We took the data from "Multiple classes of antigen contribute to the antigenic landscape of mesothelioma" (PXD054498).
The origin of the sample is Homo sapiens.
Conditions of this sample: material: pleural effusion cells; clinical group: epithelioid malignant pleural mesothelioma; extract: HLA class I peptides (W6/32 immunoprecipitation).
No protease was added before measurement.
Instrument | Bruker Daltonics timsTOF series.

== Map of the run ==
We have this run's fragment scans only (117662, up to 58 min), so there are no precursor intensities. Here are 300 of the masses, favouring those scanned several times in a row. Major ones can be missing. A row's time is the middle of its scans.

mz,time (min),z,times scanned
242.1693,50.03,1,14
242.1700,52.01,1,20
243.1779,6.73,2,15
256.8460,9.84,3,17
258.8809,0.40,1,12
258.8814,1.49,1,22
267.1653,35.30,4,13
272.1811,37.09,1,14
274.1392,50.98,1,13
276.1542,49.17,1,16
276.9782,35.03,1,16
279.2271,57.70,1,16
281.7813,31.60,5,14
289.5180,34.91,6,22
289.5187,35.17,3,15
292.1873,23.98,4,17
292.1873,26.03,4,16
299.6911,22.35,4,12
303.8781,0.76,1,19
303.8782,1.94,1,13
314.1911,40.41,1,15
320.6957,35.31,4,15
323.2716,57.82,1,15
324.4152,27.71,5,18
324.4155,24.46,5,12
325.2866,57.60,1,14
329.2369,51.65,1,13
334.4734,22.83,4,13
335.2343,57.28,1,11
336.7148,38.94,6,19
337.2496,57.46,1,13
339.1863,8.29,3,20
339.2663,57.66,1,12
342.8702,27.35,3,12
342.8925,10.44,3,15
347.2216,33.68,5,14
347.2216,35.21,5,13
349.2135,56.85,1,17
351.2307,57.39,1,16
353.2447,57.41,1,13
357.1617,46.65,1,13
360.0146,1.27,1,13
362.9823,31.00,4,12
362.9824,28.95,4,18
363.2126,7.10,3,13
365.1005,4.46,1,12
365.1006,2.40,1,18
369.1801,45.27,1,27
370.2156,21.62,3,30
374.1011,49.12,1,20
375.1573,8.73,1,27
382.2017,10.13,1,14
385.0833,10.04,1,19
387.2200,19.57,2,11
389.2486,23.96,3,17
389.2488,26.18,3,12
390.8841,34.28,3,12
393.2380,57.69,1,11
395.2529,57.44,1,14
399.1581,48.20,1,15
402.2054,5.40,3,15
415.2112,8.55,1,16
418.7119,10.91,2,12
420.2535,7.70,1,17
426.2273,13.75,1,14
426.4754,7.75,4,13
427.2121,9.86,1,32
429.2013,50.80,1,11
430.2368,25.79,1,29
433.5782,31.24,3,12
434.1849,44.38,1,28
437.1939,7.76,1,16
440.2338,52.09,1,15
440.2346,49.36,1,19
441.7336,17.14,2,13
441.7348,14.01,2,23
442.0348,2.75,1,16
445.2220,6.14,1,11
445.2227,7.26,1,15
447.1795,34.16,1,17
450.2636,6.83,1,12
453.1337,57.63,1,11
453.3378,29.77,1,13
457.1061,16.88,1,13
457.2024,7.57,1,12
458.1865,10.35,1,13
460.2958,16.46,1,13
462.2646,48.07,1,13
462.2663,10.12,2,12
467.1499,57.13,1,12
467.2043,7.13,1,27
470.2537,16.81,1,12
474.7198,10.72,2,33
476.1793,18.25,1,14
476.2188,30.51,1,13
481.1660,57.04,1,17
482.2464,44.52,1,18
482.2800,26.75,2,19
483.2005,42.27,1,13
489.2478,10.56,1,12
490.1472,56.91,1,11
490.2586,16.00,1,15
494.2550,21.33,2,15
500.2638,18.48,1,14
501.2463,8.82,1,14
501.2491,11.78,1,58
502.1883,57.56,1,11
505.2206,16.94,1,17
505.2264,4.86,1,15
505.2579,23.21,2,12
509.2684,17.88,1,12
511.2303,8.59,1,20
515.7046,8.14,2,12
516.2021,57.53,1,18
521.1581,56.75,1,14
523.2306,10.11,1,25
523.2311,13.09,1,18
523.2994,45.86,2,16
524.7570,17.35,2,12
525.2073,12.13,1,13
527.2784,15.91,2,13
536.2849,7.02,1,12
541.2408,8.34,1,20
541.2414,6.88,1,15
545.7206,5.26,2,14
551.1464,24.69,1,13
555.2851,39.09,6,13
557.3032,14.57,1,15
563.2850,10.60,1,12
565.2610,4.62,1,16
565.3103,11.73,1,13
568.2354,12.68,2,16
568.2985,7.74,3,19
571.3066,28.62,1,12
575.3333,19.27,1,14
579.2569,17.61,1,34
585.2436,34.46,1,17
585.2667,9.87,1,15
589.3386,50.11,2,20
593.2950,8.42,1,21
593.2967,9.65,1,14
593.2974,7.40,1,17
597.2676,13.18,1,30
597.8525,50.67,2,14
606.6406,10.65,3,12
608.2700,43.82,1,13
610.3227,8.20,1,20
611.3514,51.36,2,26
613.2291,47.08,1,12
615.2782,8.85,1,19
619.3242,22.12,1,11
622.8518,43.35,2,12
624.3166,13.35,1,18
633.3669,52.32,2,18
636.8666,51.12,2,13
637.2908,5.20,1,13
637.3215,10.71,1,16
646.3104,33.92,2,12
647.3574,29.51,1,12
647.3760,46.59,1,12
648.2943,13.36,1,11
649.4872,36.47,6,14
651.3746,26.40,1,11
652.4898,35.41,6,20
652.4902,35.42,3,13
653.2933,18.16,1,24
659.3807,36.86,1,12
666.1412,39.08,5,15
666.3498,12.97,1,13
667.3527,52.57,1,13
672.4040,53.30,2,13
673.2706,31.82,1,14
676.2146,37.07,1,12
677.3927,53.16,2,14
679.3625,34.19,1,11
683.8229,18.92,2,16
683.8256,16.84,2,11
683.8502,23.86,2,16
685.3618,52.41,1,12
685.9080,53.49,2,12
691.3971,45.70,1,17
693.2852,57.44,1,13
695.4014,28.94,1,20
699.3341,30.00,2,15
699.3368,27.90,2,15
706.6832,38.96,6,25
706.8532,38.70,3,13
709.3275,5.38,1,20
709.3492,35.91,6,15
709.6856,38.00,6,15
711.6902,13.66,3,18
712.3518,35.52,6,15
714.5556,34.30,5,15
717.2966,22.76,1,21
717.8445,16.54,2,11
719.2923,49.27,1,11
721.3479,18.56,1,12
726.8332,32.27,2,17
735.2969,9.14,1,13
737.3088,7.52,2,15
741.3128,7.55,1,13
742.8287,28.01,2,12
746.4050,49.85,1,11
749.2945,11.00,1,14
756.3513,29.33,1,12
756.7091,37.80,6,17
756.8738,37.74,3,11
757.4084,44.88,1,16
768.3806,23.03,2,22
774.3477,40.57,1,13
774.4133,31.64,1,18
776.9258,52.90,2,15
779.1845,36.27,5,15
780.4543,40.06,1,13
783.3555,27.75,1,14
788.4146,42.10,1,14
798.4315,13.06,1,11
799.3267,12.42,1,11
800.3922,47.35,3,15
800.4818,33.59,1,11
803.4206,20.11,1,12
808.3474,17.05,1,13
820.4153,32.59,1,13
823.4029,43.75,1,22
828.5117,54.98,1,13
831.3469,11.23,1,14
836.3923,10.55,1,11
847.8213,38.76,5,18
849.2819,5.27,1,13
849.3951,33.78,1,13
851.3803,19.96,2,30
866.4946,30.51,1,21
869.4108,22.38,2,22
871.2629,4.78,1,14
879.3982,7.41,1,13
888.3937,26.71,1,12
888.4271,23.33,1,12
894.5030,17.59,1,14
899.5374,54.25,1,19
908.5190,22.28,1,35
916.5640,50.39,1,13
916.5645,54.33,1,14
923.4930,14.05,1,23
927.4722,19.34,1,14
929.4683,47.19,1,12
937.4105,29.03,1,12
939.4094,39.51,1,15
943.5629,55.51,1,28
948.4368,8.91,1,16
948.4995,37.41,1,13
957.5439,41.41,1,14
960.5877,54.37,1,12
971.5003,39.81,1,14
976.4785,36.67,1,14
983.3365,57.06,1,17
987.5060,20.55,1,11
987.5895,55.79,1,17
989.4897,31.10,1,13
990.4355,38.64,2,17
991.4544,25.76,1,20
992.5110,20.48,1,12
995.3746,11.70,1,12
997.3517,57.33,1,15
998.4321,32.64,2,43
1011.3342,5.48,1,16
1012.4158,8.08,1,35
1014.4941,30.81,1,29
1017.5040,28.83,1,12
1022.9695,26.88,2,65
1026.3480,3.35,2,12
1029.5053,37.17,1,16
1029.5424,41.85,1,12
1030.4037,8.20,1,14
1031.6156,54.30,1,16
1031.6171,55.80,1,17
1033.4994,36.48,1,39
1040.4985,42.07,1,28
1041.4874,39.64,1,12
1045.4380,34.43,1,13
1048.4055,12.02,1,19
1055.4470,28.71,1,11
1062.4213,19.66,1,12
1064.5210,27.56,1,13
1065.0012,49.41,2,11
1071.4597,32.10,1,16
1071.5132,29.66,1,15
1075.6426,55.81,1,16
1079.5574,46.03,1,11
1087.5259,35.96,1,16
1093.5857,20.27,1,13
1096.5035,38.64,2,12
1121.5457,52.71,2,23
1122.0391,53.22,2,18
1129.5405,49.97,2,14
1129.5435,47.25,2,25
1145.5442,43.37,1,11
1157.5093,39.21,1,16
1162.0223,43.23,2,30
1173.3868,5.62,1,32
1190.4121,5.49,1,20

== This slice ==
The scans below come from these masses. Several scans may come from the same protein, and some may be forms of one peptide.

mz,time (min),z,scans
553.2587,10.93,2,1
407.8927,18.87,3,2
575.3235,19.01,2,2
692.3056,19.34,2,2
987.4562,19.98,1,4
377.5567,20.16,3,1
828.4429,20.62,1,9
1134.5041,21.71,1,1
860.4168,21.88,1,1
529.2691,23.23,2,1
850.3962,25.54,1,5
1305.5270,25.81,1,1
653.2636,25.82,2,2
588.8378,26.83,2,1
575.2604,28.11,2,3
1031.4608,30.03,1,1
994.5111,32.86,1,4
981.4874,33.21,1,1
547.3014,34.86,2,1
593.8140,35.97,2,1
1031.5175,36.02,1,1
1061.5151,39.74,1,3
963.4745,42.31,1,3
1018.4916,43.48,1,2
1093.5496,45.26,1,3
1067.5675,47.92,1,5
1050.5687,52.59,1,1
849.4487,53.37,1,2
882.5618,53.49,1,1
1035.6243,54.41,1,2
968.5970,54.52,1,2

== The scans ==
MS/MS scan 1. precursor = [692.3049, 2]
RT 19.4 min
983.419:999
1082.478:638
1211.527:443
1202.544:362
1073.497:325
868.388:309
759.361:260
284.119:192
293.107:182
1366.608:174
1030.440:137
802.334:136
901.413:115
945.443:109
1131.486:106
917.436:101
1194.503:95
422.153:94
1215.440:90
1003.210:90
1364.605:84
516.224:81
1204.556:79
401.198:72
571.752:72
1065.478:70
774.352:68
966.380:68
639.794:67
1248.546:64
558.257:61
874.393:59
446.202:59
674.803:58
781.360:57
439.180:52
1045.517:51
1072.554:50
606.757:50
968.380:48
Top candidate: ATEVDSRWQEY (prob. 99%)
Ions assigned:
- y3, 439.180
- y5, 781.360
- y6, 868.388
- y7, 983.419
- y8, 1082.478
- y9, 1211.527
- b4, 401.198
- b5, 516.224
- b7, 759.361
- b8, 945.443
- b9, 1073.497
- b10, 1202.544
- y2-H2O, 293.107
- y3-NH3, 422.153
- y7-NH3, 966.380
- y9-NH3, 1194.503
- b3-H2O, 284.119
- a8, 917.436

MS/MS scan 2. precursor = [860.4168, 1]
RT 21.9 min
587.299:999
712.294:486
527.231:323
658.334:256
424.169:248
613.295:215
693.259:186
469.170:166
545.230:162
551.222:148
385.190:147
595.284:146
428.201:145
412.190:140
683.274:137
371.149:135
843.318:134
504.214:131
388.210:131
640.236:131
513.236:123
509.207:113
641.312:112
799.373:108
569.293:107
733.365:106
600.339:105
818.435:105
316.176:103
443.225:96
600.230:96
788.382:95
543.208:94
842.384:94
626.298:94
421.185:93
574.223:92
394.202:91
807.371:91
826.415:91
Top candidate: MAAPSSPSL (prob. 85%)
Ions assigned:
- y3, 316.176
- y6, 587.299
- y7, 658.334
- b6, 545.230
- y6-H2O, 569.293
- b6-H2O, 527.231
- precursor-H2O, 842.384

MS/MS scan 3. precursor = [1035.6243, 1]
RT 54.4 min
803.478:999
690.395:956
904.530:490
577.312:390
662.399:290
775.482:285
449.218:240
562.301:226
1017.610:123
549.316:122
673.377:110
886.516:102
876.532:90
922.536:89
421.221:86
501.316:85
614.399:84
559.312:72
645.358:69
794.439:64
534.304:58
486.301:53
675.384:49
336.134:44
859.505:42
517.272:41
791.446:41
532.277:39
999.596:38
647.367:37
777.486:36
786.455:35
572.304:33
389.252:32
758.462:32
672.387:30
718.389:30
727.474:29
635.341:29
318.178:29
Top candidate: KLFGMIITI (prob. 99%)
Ions assigned:
- y7, 794.439
- b3, 389.252
- b5, 577.312
- b6, 690.395
- b7, 803.478
- b8, 904.530
- b6-H2O, 672.387
- b7-NH3, 786.455
- b8-H2O, 886.516
- a5, 549.316
- a6, 662.399
- a7, 775.482
- a8, 876.532
- precursor-H2O, 1017.610
- internal-LFG, 318.178
- internal-FGM, 336.134
- internal-LFGM, 449.218

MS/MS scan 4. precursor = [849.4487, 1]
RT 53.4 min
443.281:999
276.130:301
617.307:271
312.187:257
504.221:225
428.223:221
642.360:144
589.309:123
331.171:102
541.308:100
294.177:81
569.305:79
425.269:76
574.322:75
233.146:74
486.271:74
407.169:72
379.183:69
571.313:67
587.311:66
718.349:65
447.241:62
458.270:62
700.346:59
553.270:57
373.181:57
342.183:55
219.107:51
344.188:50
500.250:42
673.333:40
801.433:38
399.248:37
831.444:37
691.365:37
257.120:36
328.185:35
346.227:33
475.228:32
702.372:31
Top candidate: FAGMPITL (prob. 98%)
Ions assigned:
- y2, 233.146
- y3, 346.227
- y4, 443.281
- y5, 574.322
- y7, 702.372
- b2, 219.107
- b3, 276.130
- b4, 407.169
- b5, 504.221
- b6, 617.307
- b7, 718.349
- y4-H2O, 425.269
- b7-H2O, 700.346
- a6, 589.309
- internal-PIT-H2O, 294.177
- internal-PIT, 312.187
- internal-MPI, 342.183

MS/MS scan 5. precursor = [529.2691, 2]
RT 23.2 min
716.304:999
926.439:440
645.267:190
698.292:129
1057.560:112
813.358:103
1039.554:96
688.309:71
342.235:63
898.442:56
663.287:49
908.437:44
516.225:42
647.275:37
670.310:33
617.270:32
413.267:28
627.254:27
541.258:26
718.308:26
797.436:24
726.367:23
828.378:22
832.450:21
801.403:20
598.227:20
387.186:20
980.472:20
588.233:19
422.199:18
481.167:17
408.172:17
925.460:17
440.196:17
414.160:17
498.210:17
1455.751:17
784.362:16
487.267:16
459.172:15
Top candidate: KEEEEAPLL (prob. 99%)
Ions assigned:
- y3, 342.235
- y4, 413.267
- b3, 387.186
- b4, 516.225
- b5, 645.267
- b6, 716.304
- b7, 813.358
- b8, 926.439
- b4-H2O, 498.210
- b5-H2O, 627.254
- b6-H2O, 698.292
- b8-H2O, 908.437
- a5, 617.270
- a6, 688.309
- a8, 898.442
- internal-EEEA, 459.172

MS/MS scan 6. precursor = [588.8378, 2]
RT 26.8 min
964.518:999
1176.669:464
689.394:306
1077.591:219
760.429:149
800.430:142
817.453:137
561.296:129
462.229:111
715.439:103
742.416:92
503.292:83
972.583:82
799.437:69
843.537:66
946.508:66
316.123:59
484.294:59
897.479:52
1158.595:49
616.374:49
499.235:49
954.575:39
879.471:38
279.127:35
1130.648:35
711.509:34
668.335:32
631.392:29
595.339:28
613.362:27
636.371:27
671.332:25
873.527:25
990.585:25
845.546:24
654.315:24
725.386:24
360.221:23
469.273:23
Top candidate: VIFQKVKEW (prob. 99%)
Ions assigned:
- y3, 462.229
- y4, 561.296
- y5, 689.394
- y6, 817.453
- y7, 964.518
- y8, 1077.591
- b3, 360.221
- b5, 616.374
- b6, 715.439
- b7, 843.537
- b8, 972.583
- y2-H2O, 316.123
- y6-H2O, 799.437
- y6-NH3, 800.430
- y7-H2O, 946.508
- b8-H2O, 954.575
- precursor, 1176.669
- internal-FQKV, 503.292

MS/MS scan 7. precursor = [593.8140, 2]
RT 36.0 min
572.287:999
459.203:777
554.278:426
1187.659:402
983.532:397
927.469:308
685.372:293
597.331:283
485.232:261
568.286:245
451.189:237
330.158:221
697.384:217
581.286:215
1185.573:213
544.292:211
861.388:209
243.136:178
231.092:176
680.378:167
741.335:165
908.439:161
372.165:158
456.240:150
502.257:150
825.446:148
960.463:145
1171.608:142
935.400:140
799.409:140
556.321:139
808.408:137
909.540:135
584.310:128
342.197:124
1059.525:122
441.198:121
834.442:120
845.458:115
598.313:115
Top candidate: TEVEIINQQL (prob. 99%)
Ions assigned:
- y4, 502.257
- b2, 231.092
- b3, 330.158
- b4, 459.203
- b5, 572.287
- b6, 685.372
- b7, 799.409
- b8, 927.469
- y4-NH3, 485.232
- y5-NH3, 598.313
- b4-H2O, 441.198
- b5-H2O, 554.278
- a5, 544.292
- internal-EI, 243.136
- internal-VEI, 342.197
Likely co-fragmented peptide: KVVKFSYMW (2+), giving y6 861.388, y7 960.463, b8 983.532, y8 1059.525

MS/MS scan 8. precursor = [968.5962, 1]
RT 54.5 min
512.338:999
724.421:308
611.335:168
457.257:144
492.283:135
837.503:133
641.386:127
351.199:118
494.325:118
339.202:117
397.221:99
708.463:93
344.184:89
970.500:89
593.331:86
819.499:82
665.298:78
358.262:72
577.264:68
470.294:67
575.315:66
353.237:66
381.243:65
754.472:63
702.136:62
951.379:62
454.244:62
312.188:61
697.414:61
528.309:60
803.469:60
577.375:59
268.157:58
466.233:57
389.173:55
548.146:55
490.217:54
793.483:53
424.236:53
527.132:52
Top candidate: ITIEPGLLL (prob. 99%)
Ions assigned:
- y3, 358.262
- y5, 512.338
- y6, 641.386
- y7, 754.472
- b4, 457.257
- b6, 611.335
- b7, 724.421
- b8, 837.503
- b6-H2O, 593.331
- b8-H2O, 819.499
- internal-TIE, 344.184
- internal-PGLL, 381.243

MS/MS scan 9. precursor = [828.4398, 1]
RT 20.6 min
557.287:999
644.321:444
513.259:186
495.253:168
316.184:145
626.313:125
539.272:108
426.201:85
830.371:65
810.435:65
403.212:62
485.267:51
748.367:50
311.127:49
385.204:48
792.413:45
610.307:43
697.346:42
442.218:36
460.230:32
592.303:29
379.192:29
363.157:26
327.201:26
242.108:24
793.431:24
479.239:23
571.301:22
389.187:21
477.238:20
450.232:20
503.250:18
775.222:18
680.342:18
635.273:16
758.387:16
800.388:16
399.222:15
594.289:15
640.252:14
Top candidate: IASPGSPSL (prob. 99%)
Ions assigned:
- y3, 316.184
- y4, 403.212
- y5, 460.230
- y6, 557.287
- y7, 644.321
- b6, 513.259
- b7, 610.307
- b8, 697.346
- y4-H2O, 385.204
- y5-H2O, 442.218
- y6-H2O, 539.272
- y7-H2O, 626.313
- b6-H2O, 495.253
- b7-H2O, 592.303
- a6, 485.267
- precursor-H2O, 810.435
- internal-SPG, 242.108

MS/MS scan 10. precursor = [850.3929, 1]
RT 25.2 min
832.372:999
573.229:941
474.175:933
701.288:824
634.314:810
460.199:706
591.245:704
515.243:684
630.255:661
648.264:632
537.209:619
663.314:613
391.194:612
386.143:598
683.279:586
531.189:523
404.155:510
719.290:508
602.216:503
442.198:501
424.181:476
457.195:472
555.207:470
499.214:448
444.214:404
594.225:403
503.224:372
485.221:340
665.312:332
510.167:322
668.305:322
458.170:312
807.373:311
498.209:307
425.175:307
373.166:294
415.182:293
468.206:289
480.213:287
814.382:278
Top candidate: SEVGSMGAL (prob. 99%)
Ions assigned:
- y4, 391.194
- y7, 634.314
- b4, 373.166
- b5, 460.199
- b6, 591.245
- b7, 648.264
- b8, 719.290
- b5-H2O, 442.198
- b6-H2O, 573.229
- b7-H2O, 630.255
- b8-H2O, 701.288
- precursor-H2O, 832.372

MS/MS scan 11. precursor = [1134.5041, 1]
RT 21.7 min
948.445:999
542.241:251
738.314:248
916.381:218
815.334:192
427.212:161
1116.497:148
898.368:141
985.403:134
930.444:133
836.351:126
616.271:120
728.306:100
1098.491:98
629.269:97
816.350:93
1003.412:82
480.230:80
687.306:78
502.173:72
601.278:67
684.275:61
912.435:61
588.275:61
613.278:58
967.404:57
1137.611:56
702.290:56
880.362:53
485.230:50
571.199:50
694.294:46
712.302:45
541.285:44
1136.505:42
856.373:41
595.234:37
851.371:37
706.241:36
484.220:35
Top candidate: GEPITDDSTSL (prob. 99%)
Ions assigned:
- y7, 738.314
- y9, 948.445
- b6, 613.278
- b7, 728.306
- b8, 815.334
- b9, 916.381
- b10, 1003.412
- b9-H2O, 898.368
- b10-H2O, 985.403
- precursor-H2O, 1116.497
- internal-PITD, 427.212
- internal-PITDD, 542.241
- internal-PITDDS, 629.269
- b8 13C, 816.350

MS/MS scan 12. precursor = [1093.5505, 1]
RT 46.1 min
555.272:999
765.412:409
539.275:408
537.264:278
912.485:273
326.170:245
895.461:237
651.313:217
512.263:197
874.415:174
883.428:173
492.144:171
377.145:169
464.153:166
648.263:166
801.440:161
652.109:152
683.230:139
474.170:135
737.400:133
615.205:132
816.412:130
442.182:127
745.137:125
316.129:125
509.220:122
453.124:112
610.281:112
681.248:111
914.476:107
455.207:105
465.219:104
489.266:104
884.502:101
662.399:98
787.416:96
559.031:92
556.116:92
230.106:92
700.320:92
Top candidate: PLDQTPLFY (prob. 99%)
Ions assigned:
- y4, 539.275
- y7, 883.428
- b3, 326.170
- b5, 555.272
- b7, 765.412
- b8, 912.485
- b5-H2O, 537.264
- b8-NH3, 895.461

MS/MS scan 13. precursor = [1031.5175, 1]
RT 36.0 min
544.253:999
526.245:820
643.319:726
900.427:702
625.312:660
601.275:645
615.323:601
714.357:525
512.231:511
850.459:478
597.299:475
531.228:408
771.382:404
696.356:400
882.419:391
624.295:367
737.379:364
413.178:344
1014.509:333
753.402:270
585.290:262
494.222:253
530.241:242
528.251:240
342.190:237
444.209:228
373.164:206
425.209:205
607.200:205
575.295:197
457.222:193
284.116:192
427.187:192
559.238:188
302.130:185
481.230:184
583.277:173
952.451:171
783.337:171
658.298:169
Top candidate: IEVDSVAGEL (prob. 99%)
Ions assigned:
- y6, 575.295
- b4, 457.222
- b5, 544.253
- b6, 643.319
- b7, 714.357
- b8, 771.382
- b5-H2O, 526.245
- b6-H2O, 625.312
- a6, 615.323
- internal-VDS-H2O, 284.116
- internal-VDS, 302.130
- internal-DSVA, 373.164

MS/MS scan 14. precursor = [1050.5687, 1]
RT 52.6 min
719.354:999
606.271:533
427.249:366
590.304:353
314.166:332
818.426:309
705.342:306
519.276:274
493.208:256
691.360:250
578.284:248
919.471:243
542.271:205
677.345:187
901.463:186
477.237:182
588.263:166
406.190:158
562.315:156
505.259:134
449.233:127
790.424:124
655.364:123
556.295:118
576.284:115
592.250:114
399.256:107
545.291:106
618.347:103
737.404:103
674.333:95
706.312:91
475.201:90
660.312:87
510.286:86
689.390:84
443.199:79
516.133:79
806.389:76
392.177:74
Top candidate: AELIYEVTL (prob. 98%)
Ions assigned:
- y6, 737.404
- b3, 314.166
- b4, 427.249
- b5, 590.304
- b6, 719.354
- b7, 818.426
- b8, 919.471
- b8-H2O, 901.463
- a4, 399.256
- a5, 562.315
- a6, 691.360
- a7, 790.424
- internal-YEV, 392.177
- internal-IYE, 406.190
- internal-IYEV, 505.259
- internal-ELIY, 519.276

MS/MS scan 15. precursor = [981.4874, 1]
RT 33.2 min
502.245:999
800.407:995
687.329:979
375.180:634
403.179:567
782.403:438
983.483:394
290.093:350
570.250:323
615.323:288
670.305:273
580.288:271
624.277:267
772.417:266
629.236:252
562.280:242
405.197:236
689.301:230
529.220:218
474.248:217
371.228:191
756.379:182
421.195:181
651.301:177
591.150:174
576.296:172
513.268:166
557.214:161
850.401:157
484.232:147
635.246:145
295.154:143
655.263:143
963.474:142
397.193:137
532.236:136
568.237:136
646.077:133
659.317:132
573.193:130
Top candidate: SSDIVGQLY (prob. 99%)
Ions assigned:
- y2, 295.154
- b3, 290.093
- b4, 403.179
- b5, 502.245
- b7, 687.329
- b8, 800.407
- y5-NH3, 562.280
- b5-H2O, 484.232
- b7-NH3, 670.305
- b8-H2O, 782.403
- a4, 375.180
- a5, 474.248
- a8, 772.417
- precursor-H2O, 963.474

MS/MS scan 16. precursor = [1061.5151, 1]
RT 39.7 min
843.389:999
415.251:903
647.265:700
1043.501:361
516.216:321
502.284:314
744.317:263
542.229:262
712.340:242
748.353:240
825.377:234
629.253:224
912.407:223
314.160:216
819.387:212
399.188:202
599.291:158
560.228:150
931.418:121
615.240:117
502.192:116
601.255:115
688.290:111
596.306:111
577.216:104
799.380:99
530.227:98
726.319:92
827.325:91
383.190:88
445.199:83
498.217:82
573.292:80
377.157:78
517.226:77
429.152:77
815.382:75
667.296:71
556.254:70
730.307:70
Top candidate: LEAMDSPVSL (prob. 99%)
Ions assigned:
- y4, 415.251
- y5, 502.284
- y7, 748.353
- y8, 819.387
- b3, 314.160
- b4, 445.199
- b5, 560.228
- b6, 647.265
- b7, 744.317
- b8, 843.389
- y6-H2O, 599.291
- b5-H2O, 542.229
- b6-H2O, 629.253
- b7-H2O, 726.319
- b8-H2O, 825.377
- b9-H2O, 912.407
- a8, 815.382
- precursor-H2O, 1043.501
- internal-DSPV, 399.188

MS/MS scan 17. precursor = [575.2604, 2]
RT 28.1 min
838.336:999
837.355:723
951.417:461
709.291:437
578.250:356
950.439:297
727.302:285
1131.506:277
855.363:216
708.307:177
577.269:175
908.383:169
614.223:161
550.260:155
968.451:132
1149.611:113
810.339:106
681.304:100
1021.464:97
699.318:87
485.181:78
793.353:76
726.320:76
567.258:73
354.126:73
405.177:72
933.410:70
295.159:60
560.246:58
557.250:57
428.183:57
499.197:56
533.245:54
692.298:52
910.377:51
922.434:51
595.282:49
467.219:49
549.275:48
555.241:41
Top candidate: QLDTHMELY (prob. 99%)
Ions assigned:
- y2, 295.159
- y4, 555.241
- y5, 692.298
- y6, 793.353
- y7, 908.383
- y8, 1021.464
- b5, 595.282
- b6, 726.320
- b7, 855.363
- b7^2, 428.183
- b8, 968.451
- b5-H2O, 577.269
- b5-NH3, 578.250
- b6-H2O, 708.307
- b6-NH3, 709.291
- b7-H2O, 837.355
- b7-NH3, 838.336
- b8-H2O, 950.439
- b8-NH3, 951.417
- internal-LDTH, 467.219
- internal-DTHM, 485.181
- internal-THME, 499.197

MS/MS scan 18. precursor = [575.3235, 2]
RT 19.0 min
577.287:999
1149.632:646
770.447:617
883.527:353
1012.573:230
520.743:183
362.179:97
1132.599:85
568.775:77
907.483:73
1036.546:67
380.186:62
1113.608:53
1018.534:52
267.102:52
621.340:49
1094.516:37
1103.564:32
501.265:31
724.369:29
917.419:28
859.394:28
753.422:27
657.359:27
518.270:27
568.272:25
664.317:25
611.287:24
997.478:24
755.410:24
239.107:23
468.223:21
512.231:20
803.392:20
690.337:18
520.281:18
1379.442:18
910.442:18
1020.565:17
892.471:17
Top candidate: HEIPLRNGTL (prob. 90%)
Ions assigned:
- y7, 770.447
- y8, 883.527
- y9, 1012.573
- b2, 267.102
- b3, 380.186
- b9, 1018.534
- y7-NH3, 753.422
- b3-H2O, 362.179
- b9-NH3^2, 501.265
- a2, 239.107
- precursor, 1149.632

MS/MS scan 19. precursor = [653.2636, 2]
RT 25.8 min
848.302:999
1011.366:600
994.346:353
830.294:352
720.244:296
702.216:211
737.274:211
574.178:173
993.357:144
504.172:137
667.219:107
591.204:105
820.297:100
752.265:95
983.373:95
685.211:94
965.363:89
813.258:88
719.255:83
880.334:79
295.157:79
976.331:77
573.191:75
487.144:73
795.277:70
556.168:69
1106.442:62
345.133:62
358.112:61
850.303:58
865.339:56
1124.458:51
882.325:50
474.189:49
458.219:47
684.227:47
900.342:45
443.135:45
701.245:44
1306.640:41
Top candidate: QMDESEQYLY (prob. 99%)
Ions assigned:
- b4, 504.172
- b5, 591.204
- b6, 720.244
- b7, 848.302
- b8, 1011.366
- b9, 1124.458
- b4-NH3, 487.144
- b5-H2O, 573.191
- b5-NH3, 574.178
- b7-H2O, 830.294
- b8-H2O, 993.357
- b8-NH3, 994.346
- b9-H2O, 1106.442
- a7, 820.297
- a8, 983.373
- internal-SEQ, 345.133

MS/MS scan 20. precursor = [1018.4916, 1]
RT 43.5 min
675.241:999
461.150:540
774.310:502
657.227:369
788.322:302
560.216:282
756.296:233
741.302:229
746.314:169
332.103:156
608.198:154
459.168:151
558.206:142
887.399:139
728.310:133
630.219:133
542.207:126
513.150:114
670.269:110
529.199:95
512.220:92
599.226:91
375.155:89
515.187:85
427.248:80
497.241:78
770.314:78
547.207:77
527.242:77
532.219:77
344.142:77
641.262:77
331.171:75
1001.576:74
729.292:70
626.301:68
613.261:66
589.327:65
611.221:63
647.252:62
Top candidate: SEDEVDVLL (prob. 99%)
Ions assigned:
- b3, 332.103
- b4, 461.150
- b5, 560.216
- b6, 675.241
- b7, 774.310
- b8, 887.399
- b5-H2O, 542.207
- b6-H2O, 657.227
- b7-H2O, 756.296
- a5, 532.219
- a6, 647.252
- a7, 746.314
- internal-DEV, 344.142
- internal-VDVL, 427.248
- internal-DEVD, 459.168
Likely co-fragmented peptide: GEEDPAAAFL (1+), giving y6 589.327, b6 599.226, b7 670.269, b8 741.302

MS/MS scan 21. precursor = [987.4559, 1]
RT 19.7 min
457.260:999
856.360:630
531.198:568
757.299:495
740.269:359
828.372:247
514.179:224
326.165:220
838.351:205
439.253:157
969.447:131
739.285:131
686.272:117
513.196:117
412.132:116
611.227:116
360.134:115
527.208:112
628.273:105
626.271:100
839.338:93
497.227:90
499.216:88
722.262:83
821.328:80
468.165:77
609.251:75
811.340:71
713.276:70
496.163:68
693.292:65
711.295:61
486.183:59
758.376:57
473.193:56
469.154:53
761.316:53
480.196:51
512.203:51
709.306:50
Top candidate: TEEGNPEVL (prob. 95%)
Ions assigned:
- y4, 457.260
- b3, 360.134
- b5, 531.198
- b7, 757.299
- b8, 856.360
- y4-H2O, 439.253
- b5-H2O, 513.196
- b5-NH3, 514.179
- b6-NH3, 611.227
- b7-H2O, 739.285
- b7-NH3, 740.269
- b8-H2O, 838.351
- b8-NH3, 839.338
- a8, 828.372
- precursor-H2O, 969.447
- internal-PEV, 326.165

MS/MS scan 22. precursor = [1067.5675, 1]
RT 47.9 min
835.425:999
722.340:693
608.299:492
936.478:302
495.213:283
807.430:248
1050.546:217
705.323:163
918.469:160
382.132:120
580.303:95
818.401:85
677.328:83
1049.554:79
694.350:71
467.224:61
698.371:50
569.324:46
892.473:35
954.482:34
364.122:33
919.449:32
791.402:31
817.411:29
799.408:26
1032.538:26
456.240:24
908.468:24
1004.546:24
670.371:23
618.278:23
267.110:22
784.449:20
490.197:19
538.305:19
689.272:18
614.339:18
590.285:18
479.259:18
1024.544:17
Top candidate: HEDLLNITL (prob. 99%)
Ions assigned:
- b2, 267.110
- b3, 382.132
- b4, 495.213
- b5, 608.299
- b6, 722.340
- b7, 835.425
- b8, 936.478
- b5-H2O, 590.285
- b6-NH3, 705.323
- b7-H2O, 817.411
- b7-NH3, 818.401
- b8-H2O, 918.469
- b8-NH3, 919.449
- a4, 467.224
- a5, 580.303
- a6, 694.350
- a7, 807.430
- a8, 908.468
- precursor-H2O, 1049.554
- precursor-NH3, 1050.546
- internal-DLLN, 456.240

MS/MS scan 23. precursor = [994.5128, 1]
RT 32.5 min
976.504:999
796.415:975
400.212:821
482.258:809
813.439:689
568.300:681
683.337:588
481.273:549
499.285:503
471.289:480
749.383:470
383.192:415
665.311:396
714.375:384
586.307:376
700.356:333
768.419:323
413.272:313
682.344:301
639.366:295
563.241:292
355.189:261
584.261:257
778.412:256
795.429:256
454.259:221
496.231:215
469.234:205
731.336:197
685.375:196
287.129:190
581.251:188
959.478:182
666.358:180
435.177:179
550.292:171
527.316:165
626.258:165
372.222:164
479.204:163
Top candidate: QSALVSNLY (prob. 99%)
Ions assigned:
- y4, 496.231
- b3, 287.129
- b4, 400.212
- b5, 499.285
- b6, 586.307
- b7, 700.356
- b8, 813.439
- y4-NH3, 479.204
- b4-NH3, 383.192
- b5-H2O, 481.273
- b5-NH3, 482.258
- b6-H2O, 568.300
- b7-H2O, 682.344
- b7-NH3, 683.337
- b8-H2O, 795.429
- b8-NH3, 796.415
- a4, 372.222
- a5, 471.289
- precursor-H2O, 976.504

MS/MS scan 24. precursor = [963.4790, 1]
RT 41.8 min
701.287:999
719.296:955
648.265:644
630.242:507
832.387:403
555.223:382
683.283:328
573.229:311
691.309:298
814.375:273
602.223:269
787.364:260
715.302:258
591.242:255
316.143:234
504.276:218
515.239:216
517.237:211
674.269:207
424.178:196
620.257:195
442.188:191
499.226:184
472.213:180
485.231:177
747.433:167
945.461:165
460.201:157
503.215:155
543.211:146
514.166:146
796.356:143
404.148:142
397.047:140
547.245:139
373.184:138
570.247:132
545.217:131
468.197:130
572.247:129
Compared with scan 10, this peptide measures about 113.09 Da heavier. Shared peaks include scan 10's b5, b6, b7 and b8. Shifted by that mass: that scan's y4 to 504.276 (y5 here).
Top candidate: SEVGSMGALL (prob. 99%)
Ions assigned:
- y5, 504.276
- b3, 316.143
- b4, 373.184
- b5, 460.201
- b6, 591.242
- b7, 648.265
- b8, 719.296
- b9, 832.387
- b5-H2O, 442.188
- b6-H2O, 573.229
- b7-H2O, 630.242
- b8-H2O, 701.287
- b9-H2O, 814.375
- a8, 691.309
- precursor-H2O, 945.461

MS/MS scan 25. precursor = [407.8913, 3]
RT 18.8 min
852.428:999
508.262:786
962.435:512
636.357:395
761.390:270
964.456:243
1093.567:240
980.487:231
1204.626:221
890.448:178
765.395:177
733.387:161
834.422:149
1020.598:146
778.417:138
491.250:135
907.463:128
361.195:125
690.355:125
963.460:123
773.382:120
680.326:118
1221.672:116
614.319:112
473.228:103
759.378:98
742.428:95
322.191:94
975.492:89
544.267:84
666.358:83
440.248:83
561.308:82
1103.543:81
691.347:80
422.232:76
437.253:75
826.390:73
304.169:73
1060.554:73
Top candidate: KIQSEKFRW (prob. 99%)
Ions assigned:
- y2, 361.195
- y3, 508.262
- y4, 636.357
- y5, 765.395
- y6, 852.428
- y7, 980.487
- y8, 1093.567
- y6-H2O, 834.422
- y7-NH3, 963.460
- b4-NH3, 440.248
- b7-H2O^2, 422.232
- precursor, 1221.672
- internal-FR, 304.169
- internal-QSEK, 473.228
- internal-EKFR, 561.308

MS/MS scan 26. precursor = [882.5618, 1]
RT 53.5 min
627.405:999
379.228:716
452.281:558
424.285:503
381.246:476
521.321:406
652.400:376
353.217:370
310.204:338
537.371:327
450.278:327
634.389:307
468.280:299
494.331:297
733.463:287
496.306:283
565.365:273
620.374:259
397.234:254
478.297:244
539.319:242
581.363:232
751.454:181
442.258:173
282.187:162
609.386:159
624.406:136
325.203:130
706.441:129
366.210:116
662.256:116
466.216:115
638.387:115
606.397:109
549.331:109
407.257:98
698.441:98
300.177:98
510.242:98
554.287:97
Top candidate: LAAPVISVL (prob. 99%)
Ions assigned:
- y6, 627.405
- y7, 698.441
- b4, 353.217
- b5, 452.281
- b6, 565.365
- b7, 652.400
- b7-H2O, 634.389
- b8-H2O, 733.463
- a5, 424.285
- a6, 537.371
- a7, 624.406
- internal-APVI, 381.246
- internal-PVISV, 496.306

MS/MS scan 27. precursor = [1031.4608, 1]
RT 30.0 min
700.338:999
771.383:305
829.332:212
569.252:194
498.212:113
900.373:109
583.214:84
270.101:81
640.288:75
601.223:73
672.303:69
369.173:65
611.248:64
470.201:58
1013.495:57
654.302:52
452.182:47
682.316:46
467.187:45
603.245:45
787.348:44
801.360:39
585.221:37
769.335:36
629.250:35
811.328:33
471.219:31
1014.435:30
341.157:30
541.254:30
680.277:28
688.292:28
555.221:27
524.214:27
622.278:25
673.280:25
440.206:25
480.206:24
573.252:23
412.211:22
Top candidate: MEAPGDVEAL (prob. 99%)
Ions assigned:
- y7, 700.338
- y8, 771.383
- b6, 601.223
- b8, 829.332
- b9, 900.373
- b6-H2O, 583.214
- b8-H2O, 811.328
- precursor-NH3, 1014.435
- internal-PGD, 270.101
- internal-PGDV, 369.173
- internal-PGDVE, 498.212
- internal-PGDVEA, 569.252

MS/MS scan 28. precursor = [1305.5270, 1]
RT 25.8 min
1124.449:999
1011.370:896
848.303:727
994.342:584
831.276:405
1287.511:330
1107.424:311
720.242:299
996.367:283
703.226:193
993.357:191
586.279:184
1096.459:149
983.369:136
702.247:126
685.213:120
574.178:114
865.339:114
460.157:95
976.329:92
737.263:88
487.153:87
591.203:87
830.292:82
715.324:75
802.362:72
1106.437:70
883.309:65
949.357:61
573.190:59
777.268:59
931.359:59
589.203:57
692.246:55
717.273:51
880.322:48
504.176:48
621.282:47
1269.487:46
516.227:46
The same neutral mass as scan 19, at another charge and at about the same time. Shared peaks include scan 19's b4, b5, b6, b7, b8 and b9.
Top candidate: QMDESEQYLY (prob. 99%)
Ions assigned:
- y4, 586.279
- y5, 715.324
- y6, 802.362
- b4, 504.176
- b5, 591.203
- b6, 720.242
- b7, 848.303
- b8, 1011.370
- b9, 1124.449
- b5-H2O, 573.190
- b5-NH3, 574.178
- b6-H2O, 702.247
- b6-NH3, 703.226
- b7-H2O, 830.292
- b7-NH3, 831.276
- b8-H2O, 993.357
- b8-NH3, 994.342
- b9-H2O, 1106.437
- b9-NH3, 1107.424
- a6, 692.246
- a8, 983.369
- a9, 1096.459
- precursor-H2O, 1287.511

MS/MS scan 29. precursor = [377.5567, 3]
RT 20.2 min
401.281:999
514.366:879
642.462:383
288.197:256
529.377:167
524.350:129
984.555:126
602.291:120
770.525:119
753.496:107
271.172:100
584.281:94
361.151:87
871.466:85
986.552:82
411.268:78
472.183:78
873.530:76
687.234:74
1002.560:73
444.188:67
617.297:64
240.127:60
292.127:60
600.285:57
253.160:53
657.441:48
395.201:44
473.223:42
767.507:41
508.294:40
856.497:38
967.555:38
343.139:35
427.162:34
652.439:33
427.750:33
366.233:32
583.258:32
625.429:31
Top candidate: KECQKIIRL (prob. 99%)
Ions assigned:
- y2, 288.197
- y3, 401.281
- y4, 514.366
- y5, 642.462
- y6, 770.525
- y7, 873.530
- y8, 1002.560
- b3, 361.151
- b5, 617.297
- y2-NH3, 271.172
- y5-NH3, 625.429
- y6-NH3, 753.496
- y7-NH3, 856.497
- y8-H2O, 984.555
- b2-H2O, 240.127
- b3-H2O, 343.139
- b4-NH3, 472.183
- b5-NH3, 600.285

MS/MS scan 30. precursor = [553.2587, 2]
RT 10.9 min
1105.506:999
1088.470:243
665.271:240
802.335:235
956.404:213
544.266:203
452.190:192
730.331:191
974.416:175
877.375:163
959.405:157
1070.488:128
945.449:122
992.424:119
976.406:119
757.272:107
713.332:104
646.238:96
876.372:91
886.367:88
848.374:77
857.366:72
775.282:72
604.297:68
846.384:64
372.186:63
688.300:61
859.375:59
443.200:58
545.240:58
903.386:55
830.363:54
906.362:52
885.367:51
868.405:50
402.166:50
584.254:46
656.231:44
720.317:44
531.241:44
Top candidate: KEEDYHTAL (prob. 99%)
Ions assigned:
- y5, 604.297
- y7, 848.374
- b5, 665.271
- b6, 802.335
- b7, 903.386
- b7^2, 452.190
- b8, 974.416
- y7-H2O, 830.363
- y8-H2O, 959.405
- b7-H2O, 885.367
- b7-NH3, 886.367
- b7-H2O^2, 443.200
- b8-H2O, 956.404
- precursor-H2O^2, 544.266
- precursor, 1105.506

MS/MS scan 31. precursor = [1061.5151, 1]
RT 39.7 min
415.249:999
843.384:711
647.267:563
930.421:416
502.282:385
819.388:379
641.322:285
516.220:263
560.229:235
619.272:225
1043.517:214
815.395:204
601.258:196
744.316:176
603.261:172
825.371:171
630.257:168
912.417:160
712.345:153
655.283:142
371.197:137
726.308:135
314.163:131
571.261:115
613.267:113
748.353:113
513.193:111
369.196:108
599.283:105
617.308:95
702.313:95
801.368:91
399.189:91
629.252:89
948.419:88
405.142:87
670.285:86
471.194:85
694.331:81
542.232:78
Same precursor as scan 16 and at about the same time. Shared peaks include that scan's b5, b6, b7, b8, y4, y5, y7 and y8.
Top candidate: LEAMDSPVSL (prob. 99%)
Ions assigned:
- y4, 415.249
- y5, 502.282
- y6, 617.308
- y7, 748.353
- y8, 819.388
- y9, 948.419
- b3, 314.163
- b5, 560.229
- b6, 647.267
- b7, 744.316
- b8, 843.384
- b9, 930.421
- y6-H2O, 599.283
- y8-H2O, 801.368
- b5-H2O, 542.232
- b6-H2O, 629.252
- b7-H2O, 726.308
- b8-H2O, 825.371
- b9-H2O, 912.417
- a6, 619.272
- a8, 815.395
- precursor-H2O, 1043.517
- internal-DSPV, 399.189
- internal-AMDS, 405.142

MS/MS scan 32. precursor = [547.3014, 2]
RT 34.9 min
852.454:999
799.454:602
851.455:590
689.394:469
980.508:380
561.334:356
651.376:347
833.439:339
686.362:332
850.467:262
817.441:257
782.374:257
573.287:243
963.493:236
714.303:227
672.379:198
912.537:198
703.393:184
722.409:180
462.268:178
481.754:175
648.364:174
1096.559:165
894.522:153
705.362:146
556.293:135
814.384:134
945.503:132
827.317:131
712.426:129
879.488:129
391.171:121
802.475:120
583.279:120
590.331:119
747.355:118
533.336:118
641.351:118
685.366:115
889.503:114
Top candidate: IQYGKIVSW (prob. 99%)
Ions assigned:
- y6, 689.394
- y7, 852.454
- y8, 980.508
- b5, 590.331
- b6, 703.393
- b7, 802.475
- b8, 889.503
- y6-NH3, 672.379
- y8-NH3, 963.493
- y8-H2O^2, 481.754
- b5-NH3, 573.287
- internal-YGKI, 462.268

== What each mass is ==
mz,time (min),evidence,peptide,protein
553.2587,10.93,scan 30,KEEDYHTAL,FYCO1
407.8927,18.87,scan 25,KIQSEKFRW,KIFAP3
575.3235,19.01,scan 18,HEIPLRNGTL,TNS1
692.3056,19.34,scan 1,ATEVDSRWQEY,MACF1
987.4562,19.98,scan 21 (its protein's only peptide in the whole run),TEEGNPEVL,SOS1 (rests on one peptide)
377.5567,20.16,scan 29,KECQKIIRL,KIFAP3
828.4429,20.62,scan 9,IASPGSPSL,TNS1
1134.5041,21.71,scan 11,GEPITDDSTSL,FYCO1
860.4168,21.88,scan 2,MAAPSSPSL,TNS1
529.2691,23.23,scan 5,KEEEEAPLL,ISM2
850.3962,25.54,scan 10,SEVGSMGAL,SEC61A1
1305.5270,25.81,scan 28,QMDESEQYLY,KIFAP3
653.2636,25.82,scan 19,QMDESEQYLY,KIFAP3
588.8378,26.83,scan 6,VIFQKVKEW,MARCHF6
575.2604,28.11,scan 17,QLDTHMELY,MACF1
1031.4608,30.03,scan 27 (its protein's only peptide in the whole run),MEAPGDVEAL,ADGRE5 (rests on one peptide)
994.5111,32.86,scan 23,QSALVSNLY,SEC61A1 (or a close relative)
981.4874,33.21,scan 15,SSDIVGQLY,FYCO1
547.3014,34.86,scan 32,IQYGKIVSW,FKBP5
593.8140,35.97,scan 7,TEVEIINQQL,MACF1
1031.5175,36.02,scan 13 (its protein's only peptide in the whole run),IEVDSVAGEL,ARID4B (rests on one peptide)
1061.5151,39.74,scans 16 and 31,LEAMDSPVSL,ISM2
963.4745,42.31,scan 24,SEVGSMGALL,SEC61A1
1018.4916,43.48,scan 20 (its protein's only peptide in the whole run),SEDEVDVLL,EAPP (rests on one peptide)
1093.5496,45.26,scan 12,PLDQTPLFY,MARCHF6
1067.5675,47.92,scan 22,HEDLLNITL,KIFAP3
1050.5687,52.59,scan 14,AELIYEVTL,FKBP5
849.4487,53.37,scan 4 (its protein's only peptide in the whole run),FAGMPITL,SHC1 (rests on one peptide)
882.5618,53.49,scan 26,LAAPVISVL,MARCHF6
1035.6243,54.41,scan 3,KLFGMIITI,SEC61A1 (or a close relative)
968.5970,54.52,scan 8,ITIEPGLLL,TNS1

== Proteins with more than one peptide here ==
- Scans 1, 7 and 17: 3 peptides of Microtubule-actin cross-linking factor 1, isoforms 1/2/3/4/5 (MACF1, Q9UPN3). These scans cover residues 309-319, 5264-5273 and 6371-6379 of its 7388 residues.
- Scans 2, 8, 9 and 18: 4 peptides of Tensin-1 (TNS1, Q9HBL0). These scans cover residues 359-367, 1161-1170, 1308-1316 and 1396-1404 of its 1839 residues.
- Scans 3, 10, 23 and 24: 4 peptides of Protein transport protein Sec61 subunit alpha isoform 1 (SEC61A1, P61619). These scans cover residues 117-125, 294-302 and 466-475 of its 476 residues. 2 of the peptides could also come from a close relative.
- Scans 5, 16 and 31: 2 peptides of Isthmin-2 (ISM2, Q6H9L7). These scans cover residues 58-66 and 435-444 of its 571 residues.
- Scans 6, 12 and 26: 3 peptides of E3 ubiquitin-protein ligase MARCHF6 (MARCHF6, O60337). These scans cover residues 705-713, 750-758 and 809-817 of its 910 residues.
- Scans 11, 15 and 30: 3 peptides of FYVE and coiled-coil domain-containing protein 1 (FYCO1, Q9BQS8). These scans cover residues 32-42, 147-155 and 329-337 of its 1478 residues.
- Scans 14 and 32: 2 peptides of Peptidyl-prolyl cis-trans isomerase FKBP5 (FKBP5, Q13451). These scans cover residues 239-247 and 289-297 of its 457 residues.
- Scans 19, 22, 25, 28 and 29: 4 peptides of Kinesin-associated protein 3 (KIFAP3, Q92845). These scans cover residues 50-58, 357-365, 670-678 and 691-700 of its 792 residues.